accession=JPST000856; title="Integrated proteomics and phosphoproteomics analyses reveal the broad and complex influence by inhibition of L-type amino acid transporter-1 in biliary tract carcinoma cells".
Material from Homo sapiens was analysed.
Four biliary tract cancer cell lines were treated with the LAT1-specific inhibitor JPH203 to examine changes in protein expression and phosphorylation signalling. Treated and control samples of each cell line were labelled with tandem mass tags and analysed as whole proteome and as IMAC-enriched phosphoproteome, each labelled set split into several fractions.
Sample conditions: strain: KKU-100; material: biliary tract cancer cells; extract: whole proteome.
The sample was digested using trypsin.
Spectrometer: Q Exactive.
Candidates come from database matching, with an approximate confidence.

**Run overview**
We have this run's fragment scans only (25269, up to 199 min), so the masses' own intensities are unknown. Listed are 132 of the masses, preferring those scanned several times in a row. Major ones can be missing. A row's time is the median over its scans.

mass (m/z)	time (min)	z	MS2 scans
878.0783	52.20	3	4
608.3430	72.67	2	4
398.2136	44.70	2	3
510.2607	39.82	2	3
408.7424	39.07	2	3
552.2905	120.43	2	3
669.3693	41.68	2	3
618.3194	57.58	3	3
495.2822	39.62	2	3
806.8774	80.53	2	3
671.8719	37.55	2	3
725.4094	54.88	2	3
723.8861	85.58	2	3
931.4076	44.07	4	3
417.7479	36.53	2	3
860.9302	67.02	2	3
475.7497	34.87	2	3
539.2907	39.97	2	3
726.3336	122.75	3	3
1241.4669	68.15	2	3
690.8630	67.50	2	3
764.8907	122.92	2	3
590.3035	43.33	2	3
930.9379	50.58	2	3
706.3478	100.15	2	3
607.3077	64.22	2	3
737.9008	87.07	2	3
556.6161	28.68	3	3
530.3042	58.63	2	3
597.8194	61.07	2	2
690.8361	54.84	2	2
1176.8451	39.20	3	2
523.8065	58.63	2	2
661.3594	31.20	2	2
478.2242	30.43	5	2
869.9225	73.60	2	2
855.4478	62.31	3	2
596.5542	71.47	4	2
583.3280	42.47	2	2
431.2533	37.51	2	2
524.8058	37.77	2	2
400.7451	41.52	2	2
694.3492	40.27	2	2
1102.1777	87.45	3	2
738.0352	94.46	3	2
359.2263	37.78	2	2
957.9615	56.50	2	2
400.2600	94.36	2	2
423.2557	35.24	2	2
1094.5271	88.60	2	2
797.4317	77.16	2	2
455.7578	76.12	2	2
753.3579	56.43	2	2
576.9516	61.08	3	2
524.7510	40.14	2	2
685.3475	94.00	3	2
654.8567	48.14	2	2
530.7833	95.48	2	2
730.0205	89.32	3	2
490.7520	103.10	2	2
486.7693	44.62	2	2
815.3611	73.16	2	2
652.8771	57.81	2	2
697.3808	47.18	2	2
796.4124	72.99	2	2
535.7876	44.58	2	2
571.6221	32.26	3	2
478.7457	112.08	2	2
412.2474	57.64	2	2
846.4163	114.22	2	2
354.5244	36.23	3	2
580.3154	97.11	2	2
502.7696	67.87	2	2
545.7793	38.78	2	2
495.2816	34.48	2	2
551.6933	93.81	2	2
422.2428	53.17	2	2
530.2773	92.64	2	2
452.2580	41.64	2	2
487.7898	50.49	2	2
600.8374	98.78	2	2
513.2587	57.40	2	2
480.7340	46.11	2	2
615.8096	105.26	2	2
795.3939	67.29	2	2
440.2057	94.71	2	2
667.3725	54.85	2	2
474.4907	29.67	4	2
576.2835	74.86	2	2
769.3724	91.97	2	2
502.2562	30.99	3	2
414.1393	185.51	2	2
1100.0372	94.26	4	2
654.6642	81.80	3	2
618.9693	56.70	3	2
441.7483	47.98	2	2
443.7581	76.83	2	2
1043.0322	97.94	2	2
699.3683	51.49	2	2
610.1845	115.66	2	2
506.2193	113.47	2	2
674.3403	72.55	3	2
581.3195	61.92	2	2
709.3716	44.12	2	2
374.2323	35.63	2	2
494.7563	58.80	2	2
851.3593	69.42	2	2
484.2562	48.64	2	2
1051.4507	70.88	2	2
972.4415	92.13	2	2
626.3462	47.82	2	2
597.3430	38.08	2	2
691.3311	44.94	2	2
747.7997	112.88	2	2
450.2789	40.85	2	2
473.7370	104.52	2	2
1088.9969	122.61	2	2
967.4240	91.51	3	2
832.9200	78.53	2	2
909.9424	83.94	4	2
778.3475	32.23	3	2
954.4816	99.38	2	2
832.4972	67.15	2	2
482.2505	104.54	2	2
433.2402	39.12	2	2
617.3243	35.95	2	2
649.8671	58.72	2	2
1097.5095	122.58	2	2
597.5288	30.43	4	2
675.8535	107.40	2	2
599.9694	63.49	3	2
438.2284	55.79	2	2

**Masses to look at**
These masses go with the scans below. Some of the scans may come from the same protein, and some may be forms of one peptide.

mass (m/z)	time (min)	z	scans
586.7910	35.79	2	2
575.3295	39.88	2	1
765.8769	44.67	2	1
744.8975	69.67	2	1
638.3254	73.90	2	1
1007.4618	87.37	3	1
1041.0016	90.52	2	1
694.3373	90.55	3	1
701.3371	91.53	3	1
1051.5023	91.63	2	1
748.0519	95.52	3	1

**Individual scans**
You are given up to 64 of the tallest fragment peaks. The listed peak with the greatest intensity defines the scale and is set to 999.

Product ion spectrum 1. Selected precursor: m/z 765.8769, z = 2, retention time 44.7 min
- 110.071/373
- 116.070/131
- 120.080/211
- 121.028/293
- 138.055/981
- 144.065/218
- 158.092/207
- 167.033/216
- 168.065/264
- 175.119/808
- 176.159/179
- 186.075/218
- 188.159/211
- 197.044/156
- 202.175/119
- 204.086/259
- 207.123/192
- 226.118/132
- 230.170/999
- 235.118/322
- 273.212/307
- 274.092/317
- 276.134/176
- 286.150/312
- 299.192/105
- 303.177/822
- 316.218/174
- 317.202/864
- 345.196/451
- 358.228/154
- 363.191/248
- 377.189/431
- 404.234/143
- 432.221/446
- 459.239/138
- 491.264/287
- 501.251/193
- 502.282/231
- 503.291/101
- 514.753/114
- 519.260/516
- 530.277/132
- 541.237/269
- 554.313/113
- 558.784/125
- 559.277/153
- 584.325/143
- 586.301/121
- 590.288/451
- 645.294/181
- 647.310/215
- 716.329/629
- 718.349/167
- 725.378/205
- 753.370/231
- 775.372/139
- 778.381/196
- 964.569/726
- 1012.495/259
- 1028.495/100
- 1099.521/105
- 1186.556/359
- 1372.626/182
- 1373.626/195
Proposed sequence: (tmt)-DSSPHFQAEQR
Probability: 0.99
Source protein: SUN domain-containing protein 2 (SUN2, Q9UH99)
Interpreted peaks:
m/z 230.170: whole tag
m/z 317.202: a1
m/z 303.177: y2
m/z 175.119: y1
m/z 519.260: b3
m/z 345.196: b1
m/z 377.189: b5++
m/z 110.071: H immonium
m/z 1186.556: y10
m/z 235.118: internal PH
m/z 286.150: y2-NH3
m/z 491.264: a3
m/z 1012.495: y8
m/z 753.370: b5
m/z 120.080: F immonium
m/z 158.092: y1-NH3
m/z 725.378: a5
m/z 778.381: y6
m/z 501.251: b3-H2O
m/z 207.123: internal PH-CO
m/z 276.134: internal FQ
m/z 404.234: a2
m/z 514.753: b7++
m/z 1028.495: b7

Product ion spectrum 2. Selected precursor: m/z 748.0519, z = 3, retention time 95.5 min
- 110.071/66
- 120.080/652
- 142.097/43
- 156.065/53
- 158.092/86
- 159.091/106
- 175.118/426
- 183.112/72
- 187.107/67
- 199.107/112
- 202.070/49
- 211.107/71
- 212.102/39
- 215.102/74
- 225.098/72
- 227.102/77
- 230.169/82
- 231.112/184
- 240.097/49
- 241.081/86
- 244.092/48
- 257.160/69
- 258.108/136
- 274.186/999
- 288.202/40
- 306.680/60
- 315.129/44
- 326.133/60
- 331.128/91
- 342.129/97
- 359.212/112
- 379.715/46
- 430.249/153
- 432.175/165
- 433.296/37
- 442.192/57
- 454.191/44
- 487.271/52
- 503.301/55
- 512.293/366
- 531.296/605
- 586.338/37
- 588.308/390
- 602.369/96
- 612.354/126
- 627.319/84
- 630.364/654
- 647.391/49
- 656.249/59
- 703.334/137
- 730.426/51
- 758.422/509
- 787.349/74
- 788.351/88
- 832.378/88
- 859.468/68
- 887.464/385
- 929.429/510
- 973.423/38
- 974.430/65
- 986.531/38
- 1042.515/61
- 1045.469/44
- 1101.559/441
Proposed sequence: (tmt)-EATVQEVDVIPEDGAADVR
Probability: 0.98
Source protein: Putative GTP-binding protein 6 (GTPBP6, O43824)
Interpreted peaks:
m/z 274.186: y2
m/z 630.364: b4
m/z 531.296: b3
m/z 929.429: y9
m/z 758.422: b5
m/z 1101.559: b8
m/z 175.118: y1
m/z 588.308: y6
m/z 887.464: b6
m/z 430.249: b2
m/z 703.334: y7
m/z 258.108: internal QE
m/z 612.354: b4-H2O
m/z 199.107: internal PE-CO
m/z 359.212: b1
m/z 342.129: internal PED
m/z 602.369: a4
m/z 832.378: y8
m/z 158.092: y1-NH3
m/z 230.169: whole tag
m/z 227.102: internal PE
m/z 215.102: internal VD
m/z 257.160: y2-NH3
m/z 859.468: a6
m/z 187.107: internal VD-CO
m/z 1042.515: y10
m/z 503.301: a3
m/z 730.426: a5
m/z 240.097: internal QE-H2O
m/z 244.092: internal DGA
m/z 315.129: internal DGAA
m/z 986.531: b7

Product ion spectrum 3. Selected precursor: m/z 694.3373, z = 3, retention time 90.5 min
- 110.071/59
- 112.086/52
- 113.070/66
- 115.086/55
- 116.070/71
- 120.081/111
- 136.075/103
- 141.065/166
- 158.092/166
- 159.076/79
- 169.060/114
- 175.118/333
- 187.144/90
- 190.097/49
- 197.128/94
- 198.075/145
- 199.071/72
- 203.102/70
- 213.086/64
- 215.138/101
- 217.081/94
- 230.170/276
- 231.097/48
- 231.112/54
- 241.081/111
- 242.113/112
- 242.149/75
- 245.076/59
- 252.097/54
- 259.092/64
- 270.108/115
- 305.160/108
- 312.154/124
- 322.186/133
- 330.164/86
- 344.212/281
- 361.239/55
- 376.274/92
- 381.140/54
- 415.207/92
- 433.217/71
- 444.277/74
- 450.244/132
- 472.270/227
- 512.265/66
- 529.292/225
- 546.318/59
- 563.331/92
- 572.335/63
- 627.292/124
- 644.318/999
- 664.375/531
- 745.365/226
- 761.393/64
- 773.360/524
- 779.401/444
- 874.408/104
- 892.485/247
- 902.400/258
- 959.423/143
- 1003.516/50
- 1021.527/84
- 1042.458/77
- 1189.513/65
Proposed sequence: (tmt)-NQGDEEGTEIDTLQFR
Probability: 0.99
Source protein: DNA-directed RNA polymerases I and III subunit RPAC1 (POLR1C, O15160)
Interpreted peaks:
m/z 644.318: b4
m/z 664.375: y5
m/z 773.360: b5
m/z 779.401: y6
m/z 175.118: y1
m/z 344.212: b1
m/z 230.170: whole tag
m/z 902.400: b6
m/z 892.485: y7
m/z 472.270: b2
m/z 745.365: a5
m/z 529.292: b3
m/z 158.092: y1-NH3
m/z 141.065: internal GT-H2O
m/z 959.423: b7
m/z 322.186: y2
m/z 450.244: y3
m/z 312.154: internal IDT-H2O
m/z 627.292: b4-NH3
m/z 241.081: internal EE-H2O
m/z 120.081: F immonium
m/z 305.160: y2-NH3
m/z 874.408: a6
m/z 215.138: internal TL
m/z 197.128: internal TL-H2O
m/z 217.081: internal DT
m/z 563.331: y4
m/z 187.144: internal TL-CO
m/z 330.164: internal IDT
m/z 1021.527: y8
m/z 159.076: internal GT
m/z 1042.458: b8-H2O
m/z 242.149: internal LQ
m/z 444.277: a2
m/z 199.071: internal DT-H2O
m/z 433.217: y3-NH3
m/z 203.102: internal TE-CO
m/z 512.265: b3-NH3
m/z 1189.513: b9
m/z 259.092: internal EE
m/z 213.086: internal TE-H2O
m/z 761.393: y6-H2O
m/z 245.076: internal DE
m/z 112.086: R-NH3 immonium
m/z 1003.516: y8-H2O
m/z 231.097: internal TE

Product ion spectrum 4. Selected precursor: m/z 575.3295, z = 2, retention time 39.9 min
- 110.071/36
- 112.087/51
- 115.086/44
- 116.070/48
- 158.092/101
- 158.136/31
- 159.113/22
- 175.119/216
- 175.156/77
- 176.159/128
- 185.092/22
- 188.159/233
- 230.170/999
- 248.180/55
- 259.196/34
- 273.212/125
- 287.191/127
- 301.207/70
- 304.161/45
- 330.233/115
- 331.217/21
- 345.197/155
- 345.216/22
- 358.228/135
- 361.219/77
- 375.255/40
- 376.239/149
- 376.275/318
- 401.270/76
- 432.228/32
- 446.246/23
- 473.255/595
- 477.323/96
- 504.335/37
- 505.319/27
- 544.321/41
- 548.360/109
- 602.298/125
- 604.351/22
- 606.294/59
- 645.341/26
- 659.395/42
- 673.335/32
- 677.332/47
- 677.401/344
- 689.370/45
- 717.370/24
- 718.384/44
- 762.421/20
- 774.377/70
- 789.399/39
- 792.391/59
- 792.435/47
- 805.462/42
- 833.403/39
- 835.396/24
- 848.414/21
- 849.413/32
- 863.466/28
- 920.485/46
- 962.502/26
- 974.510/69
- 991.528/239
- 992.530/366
Proposed sequence: (tmt)-GAN(deam)EATK(tmt)
Probability: 0.99
Source protein: NHP2-like protein 1 (SNU13, P55769)
Interpreted peaks:
m/z 230.170: whole tag
m/z 473.255: b3
m/z 677.401: y4
m/z 376.275: y1
m/z 358.228: b2
m/z 287.191: b1
m/z 602.298: b4
m/z 330.233: a2
m/z 548.360: y3
m/z 477.323: y2
m/z 774.377: b6
m/z 792.435: y5
m/z 659.395: y4-H2O
m/z 259.196: a1
m/z 673.335: b5
m/z 863.466: y6
m/z 645.341: a5

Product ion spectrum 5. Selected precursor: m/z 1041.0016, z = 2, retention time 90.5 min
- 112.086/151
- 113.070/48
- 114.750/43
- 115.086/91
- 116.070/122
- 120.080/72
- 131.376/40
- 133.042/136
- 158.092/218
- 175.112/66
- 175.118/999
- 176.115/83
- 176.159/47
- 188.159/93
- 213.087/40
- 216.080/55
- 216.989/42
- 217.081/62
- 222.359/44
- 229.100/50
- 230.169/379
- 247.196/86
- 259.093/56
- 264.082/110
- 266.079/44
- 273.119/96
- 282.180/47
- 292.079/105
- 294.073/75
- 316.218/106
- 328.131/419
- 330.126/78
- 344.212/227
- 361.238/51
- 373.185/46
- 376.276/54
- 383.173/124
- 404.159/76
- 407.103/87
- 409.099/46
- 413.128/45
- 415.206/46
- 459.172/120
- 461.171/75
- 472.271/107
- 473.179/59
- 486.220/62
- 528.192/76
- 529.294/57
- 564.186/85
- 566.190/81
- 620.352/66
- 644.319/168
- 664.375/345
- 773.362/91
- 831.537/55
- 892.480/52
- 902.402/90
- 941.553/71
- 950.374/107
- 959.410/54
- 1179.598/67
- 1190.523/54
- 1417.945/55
Same neutral mass as scan 3, in a different charge state and at about the same time. Recurring here: scan 3's b2, b3, b4, b5, b6, y1, y5 and y7.
Proposed sequence: (tmt)-NQGDEEGTEIDTLQFR
Probability: 0.99
Source protein: DNA-directed RNA polymerases I and III subunit RPAC1 (POLR1C, O15160)
Interpreted peaks:
m/z 175.118: y1
m/z 230.169: whole tag
m/z 664.375: y5
m/z 344.212: b1
m/z 158.092: y1-NH3
m/z 644.319: b4
m/z 112.086: R-NH3 immonium
m/z 472.271: b2
m/z 316.218: a1
m/z 773.362: b5
m/z 902.402: b6
m/z 120.080: F immonium
m/z 1179.598: y10
m/z 529.294: b3
m/z 892.480: y7

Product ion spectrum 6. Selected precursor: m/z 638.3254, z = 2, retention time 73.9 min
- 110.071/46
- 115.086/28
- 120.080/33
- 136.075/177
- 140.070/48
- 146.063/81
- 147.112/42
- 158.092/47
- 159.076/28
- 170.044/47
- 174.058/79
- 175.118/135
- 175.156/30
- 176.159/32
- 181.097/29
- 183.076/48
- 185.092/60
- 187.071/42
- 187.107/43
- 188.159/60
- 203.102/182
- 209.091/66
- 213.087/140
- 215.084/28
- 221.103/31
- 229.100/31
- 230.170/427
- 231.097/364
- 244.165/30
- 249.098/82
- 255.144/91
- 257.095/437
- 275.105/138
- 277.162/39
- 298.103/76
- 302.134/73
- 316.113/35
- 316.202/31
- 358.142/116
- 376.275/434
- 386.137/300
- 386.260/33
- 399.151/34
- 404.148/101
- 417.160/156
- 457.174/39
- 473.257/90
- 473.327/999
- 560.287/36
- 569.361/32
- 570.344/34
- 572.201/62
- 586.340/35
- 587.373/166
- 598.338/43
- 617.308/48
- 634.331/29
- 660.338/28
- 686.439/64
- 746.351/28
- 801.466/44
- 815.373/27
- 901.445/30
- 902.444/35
Proposed sequence: (ac)-MTEADVNPK(tmt)
Probability: 0.99
Source protein: NHP2-like protein 1 (SNU13, P55769)
Interpreted peaks:
m/z 473.327: y2
m/z 257.095: b2-H2O
m/z 376.275: y1
m/z 230.170: whole tag
m/z 231.097: internal TE
m/z 386.137: b3-H2O
m/z 203.102: internal TE-CO
m/z 587.373: y3
m/z 417.160: internal TEAD
m/z 213.087: internal TE-H2O
m/z 275.105: b2
m/z 404.148: b3
m/z 146.063: a1
m/z 174.058: b1
m/z 298.103: internal EAD-H2O
m/z 302.134: internal TEA
m/z 686.439: y4
m/z 572.201: b5-H2O
m/z 801.466: y5
m/z 187.071: internal AD
m/z 457.174: b4-H2O
m/z 316.113: internal EAD
m/z 570.344: y3-NH3
m/z 569.361: y3-H2O
m/z 159.076: internal AD-CO

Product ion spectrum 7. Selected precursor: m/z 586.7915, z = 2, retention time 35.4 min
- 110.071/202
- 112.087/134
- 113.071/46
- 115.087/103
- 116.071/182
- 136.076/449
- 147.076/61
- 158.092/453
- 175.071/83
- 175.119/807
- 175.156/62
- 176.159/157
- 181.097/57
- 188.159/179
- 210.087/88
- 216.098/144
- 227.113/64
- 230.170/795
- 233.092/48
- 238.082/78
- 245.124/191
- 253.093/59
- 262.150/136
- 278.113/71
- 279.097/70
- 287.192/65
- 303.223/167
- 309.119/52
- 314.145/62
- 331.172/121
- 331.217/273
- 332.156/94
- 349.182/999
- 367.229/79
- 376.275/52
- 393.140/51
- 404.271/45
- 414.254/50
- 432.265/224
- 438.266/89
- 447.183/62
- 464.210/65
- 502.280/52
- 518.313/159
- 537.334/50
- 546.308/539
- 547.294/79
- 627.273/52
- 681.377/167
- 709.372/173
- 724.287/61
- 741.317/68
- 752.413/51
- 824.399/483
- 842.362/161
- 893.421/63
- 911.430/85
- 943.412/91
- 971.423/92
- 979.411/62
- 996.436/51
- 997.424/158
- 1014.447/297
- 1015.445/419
Proposed sequence: (tmt)-TTNYN(deam)SSR
Probability: 0.99
Source protein: Polyadenylate-binding protein 2 (PABPN1, Q86U42) (or a close relative)
Interpreted peaks:
m/z 349.182: y3
m/z 175.119: y1
m/z 230.170: whole tag
m/z 546.308: b3
m/z 824.399: b5
m/z 158.092: y1-NH3
m/z 136.076: Y immonium
m/z 331.217: b1
m/z 432.265: b2
m/z 245.124: y2-NH3
m/z 709.372: b4
m/z 303.223: a1
m/z 681.377: a4
m/z 842.362: y7
m/z 518.313: a3
m/z 216.098: internal TN
m/z 262.150: y2
m/z 112.087: R-NH3 immonium
m/z 331.172: y3-H2O
m/z 332.156: y3-NH3
m/z 911.430: b6
m/z 175.071: internal SS
m/z 278.113: internal NY
m/z 279.097: internal YN(deam)
m/z 741.317: y6
m/z 464.210: y4
m/z 893.421: b6-H2O
m/z 447.183: y4-NH3
m/z 147.076: internal SS-CO
m/z 724.287: y6-NH3
m/z 627.273: y5
m/z 393.140: internal NYN(deam)
m/z 414.254: b2-H2O
m/z 404.271: a2

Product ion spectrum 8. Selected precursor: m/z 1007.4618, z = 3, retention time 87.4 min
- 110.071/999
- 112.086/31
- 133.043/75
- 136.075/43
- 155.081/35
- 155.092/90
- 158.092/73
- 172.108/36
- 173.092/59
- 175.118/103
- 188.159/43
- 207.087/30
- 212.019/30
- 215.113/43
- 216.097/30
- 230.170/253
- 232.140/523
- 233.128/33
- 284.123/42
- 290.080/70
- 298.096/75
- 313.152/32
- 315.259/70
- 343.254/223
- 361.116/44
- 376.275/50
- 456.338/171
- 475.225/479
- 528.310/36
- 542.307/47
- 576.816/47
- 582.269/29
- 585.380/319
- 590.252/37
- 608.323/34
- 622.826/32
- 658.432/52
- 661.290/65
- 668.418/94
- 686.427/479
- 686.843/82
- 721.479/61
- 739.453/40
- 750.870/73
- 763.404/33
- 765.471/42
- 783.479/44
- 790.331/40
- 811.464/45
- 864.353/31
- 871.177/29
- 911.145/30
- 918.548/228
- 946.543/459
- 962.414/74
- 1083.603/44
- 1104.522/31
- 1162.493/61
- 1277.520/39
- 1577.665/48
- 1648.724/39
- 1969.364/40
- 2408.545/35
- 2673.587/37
Proposed sequence: (tmt)-LLETPYHC(cam)EAGAATDAEATEADGADGR
Probability: 0.99
Source protein: Protein adenylyltransferase SelO, mitochondrial (SELENOO, Q9BVL4)
Interpreted peaks:
m/z 110.071: H immonium
m/z 232.140: y2
m/z 475.225: y5
m/z 686.427: b4
m/z 946.543: b6
m/z 585.380: b3
m/z 230.170: whole tag
m/z 918.548: a6
m/z 343.254: b1
m/z 456.338: b2
m/z 175.118: y1
m/z 668.418: b4-H2O
m/z 686.843: b9++
m/z 133.043: C(cam) immonium
m/z 298.096: internal HC(cam)
m/z 962.414: y10
m/z 750.870: b11++
m/z 158.092: y1-NH3
m/z 315.259: a1
m/z 290.080: internal C(cam)E
m/z 661.290: y7
m/z 1162.493: y12
m/z 173.092: internal AT
m/z 658.432: a4
m/z 1577.665: y17
m/z 542.307: b7++
m/z 1083.603: b7
m/z 783.479: b5
m/z 361.116: internal C(cam)EA
m/z 215.113: y2-NH3
m/z 136.075: Y immonium
m/z 765.471: b5-H2O
m/z 790.331: y8
m/z 1277.520: y13
m/z 590.252: y6
m/z 155.081: internal AT-H2O
m/z 112.086: R-NH3 immonium

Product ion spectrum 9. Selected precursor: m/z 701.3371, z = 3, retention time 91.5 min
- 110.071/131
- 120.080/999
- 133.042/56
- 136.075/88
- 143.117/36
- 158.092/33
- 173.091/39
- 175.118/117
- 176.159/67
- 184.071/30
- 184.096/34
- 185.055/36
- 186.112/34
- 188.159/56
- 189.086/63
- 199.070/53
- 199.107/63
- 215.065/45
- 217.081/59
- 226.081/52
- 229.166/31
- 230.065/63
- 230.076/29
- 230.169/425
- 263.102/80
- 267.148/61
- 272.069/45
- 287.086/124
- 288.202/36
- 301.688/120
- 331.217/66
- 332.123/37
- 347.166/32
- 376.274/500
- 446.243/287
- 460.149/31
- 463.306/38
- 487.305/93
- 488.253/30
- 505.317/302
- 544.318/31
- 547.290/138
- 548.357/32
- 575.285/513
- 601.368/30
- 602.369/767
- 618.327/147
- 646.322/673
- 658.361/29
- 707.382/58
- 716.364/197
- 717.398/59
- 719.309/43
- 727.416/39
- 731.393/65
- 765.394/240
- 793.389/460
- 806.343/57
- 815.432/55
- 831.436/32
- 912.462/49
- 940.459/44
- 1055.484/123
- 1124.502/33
Proposed sequence: (tmt)-TDEAFFDSENDPEK(tmt)
Probability: 0.99
Source protein: HEAT repeat-containing protein 1 (HEATR1, Q9H583)
Interpreted peaks:
m/z 120.080: F immonium
m/z 602.369: y3
m/z 646.322: b4
m/z 575.285: b3
m/z 376.274: y1
m/z 793.389: b5
m/z 230.169: whole tag
m/z 505.317: y2
m/z 446.243: b2
m/z 765.394: a5
m/z 618.327: a4
m/z 547.290: a3
m/z 1055.484: b7
m/z 301.688: y3++
m/z 487.305: y2-H2O
m/z 263.102: internal FD
m/z 331.217: b1
m/z 189.086: internal SE-CO
m/z 217.081: internal SE
m/z 717.398: y4
m/z 199.070: internal SE-H2O
m/z 912.462: a6
m/z 940.459: b6
m/z 1124.502: b8-H2O
m/z 831.436: y5
m/z 230.076: internal ND
Another precursor seems to contribute: (tmt)-EELDVVEESHYIQQR (3+, m/z 701.70): y1 175.118, b2 488.253, y4 544.318, y5 707.382, b4 716.364, b5 815.432

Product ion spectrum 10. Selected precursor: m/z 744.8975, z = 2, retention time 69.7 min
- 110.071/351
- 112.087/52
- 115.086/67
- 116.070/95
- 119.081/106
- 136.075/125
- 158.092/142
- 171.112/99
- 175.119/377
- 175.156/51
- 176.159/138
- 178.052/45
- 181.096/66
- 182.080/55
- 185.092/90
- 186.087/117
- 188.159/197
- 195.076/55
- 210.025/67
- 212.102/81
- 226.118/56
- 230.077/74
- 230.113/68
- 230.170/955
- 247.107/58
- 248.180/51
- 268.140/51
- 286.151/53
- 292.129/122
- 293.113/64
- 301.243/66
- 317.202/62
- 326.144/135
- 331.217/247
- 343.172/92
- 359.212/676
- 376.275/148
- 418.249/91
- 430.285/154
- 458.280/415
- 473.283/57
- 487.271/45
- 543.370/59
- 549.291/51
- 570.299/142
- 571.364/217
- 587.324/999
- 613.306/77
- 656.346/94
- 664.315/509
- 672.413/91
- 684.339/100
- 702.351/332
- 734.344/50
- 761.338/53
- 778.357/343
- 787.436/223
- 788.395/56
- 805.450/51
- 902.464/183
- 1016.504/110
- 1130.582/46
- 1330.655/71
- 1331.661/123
Proposed sequence: (tmt)-EVLTDN(deam)NLGQR
Probability: 0.99
Source protein: Homeobox protein cut-like 1 (CUX1, P39880) (or a close relative)
Interpreted peaks:
m/z 587.324: y5
m/z 230.170: whole tag
m/z 359.212: b1
m/z 458.280: b2
m/z 175.119: y1
m/z 702.351: y6
m/z 331.217: a1
m/z 787.436: b5
m/z 571.364: b3
m/z 902.464: b6
m/z 430.285: a2
m/z 158.092: y1-NH3
m/z 570.299: y5-NH3
m/z 186.087: internal GQ
m/z 1016.504: b7
m/z 171.112: internal LG
m/z 343.172: y3-NH3
m/z 672.413: b4
m/z 230.077: internal N(deam)N
m/z 543.370: a3
m/z 473.283: y4
m/z 286.151: y2-NH3
m/z 112.087: R-NH3 immonium
m/z 1130.582: y10

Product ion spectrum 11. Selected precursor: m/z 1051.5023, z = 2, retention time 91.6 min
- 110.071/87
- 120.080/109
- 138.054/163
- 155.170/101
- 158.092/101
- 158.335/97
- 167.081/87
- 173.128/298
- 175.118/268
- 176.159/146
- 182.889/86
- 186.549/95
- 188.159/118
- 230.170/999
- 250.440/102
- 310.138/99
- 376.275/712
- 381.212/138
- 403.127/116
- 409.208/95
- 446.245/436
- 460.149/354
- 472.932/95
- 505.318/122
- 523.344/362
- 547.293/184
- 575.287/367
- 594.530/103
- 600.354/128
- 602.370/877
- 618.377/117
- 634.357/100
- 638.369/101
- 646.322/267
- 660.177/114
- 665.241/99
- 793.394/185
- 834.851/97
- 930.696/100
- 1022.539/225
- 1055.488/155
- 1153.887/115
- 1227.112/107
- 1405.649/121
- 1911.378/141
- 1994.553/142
Same neutral mass as scan 9, at another charge and at about the same time. Shared peaks include scan 9's b2, b3, b4, b5, b7, y1, y2 and y3.
Proposed sequence: (tmt)-TDEAFFDSENDPEK(tmt)
Probability: 0.99
Source protein: HEAT repeat-containing protein 1 (HEATR1, Q9H583)
Interpreted peaks:
m/z 230.170: whole tag
m/z 602.370: y3
m/z 376.275: y1
m/z 446.245: b2
m/z 575.287: b3
m/z 646.322: b4
m/z 793.394: b5
m/z 547.293: a3
m/z 1055.488: b7
m/z 505.318: y2
m/z 120.080: F immonium

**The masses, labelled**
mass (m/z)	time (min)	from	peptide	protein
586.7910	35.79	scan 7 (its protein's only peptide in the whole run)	(tmt)-TTNYN(deam)SSR	PABPN1 (or a close relative) (rests on one peptide)
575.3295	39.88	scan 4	(tmt)-GAN(deam)EATK(tmt)	SNU13
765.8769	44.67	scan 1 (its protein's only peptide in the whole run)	(tmt)-DSSPHFQAEQR	SUN2 (rests on one peptide)
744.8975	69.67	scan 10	(tmt)-EVLTDN(deam)NLGQR	CUX1 (or a close relative)
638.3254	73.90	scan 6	(ac)-MTEADVNPK(tmt)	SNU13
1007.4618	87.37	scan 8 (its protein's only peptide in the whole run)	(tmt)-LLETPYHC(cam)EAGAATDAEATEADGADGR	SELENOO (rests on one peptide)
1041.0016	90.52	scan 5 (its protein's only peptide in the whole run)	(tmt)-NQGDEEGTEIDTLQFR	POLR1C (rests on one peptide)
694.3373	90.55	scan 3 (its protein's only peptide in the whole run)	(tmt)-NQGDEEGTEIDTLQFR	POLR1C (rests on one peptide)
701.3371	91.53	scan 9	(tmt)-TDEAFFDSENDPEK(tmt)	HEATR1
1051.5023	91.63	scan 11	(tmt)-TDEAFFDSENDPEK(tmt)	HEATR1
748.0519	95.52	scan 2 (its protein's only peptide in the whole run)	(tmt)-EATVQEVDVIPEDGAADVR	GTPBP6 (rests on one peptide)

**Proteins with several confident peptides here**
- Scans 4 and 6: 2 peptides of NHP2-like protein 1 (SNU13, P55769). These scans cover residues 1-9 and 38-44 of its 128 residues.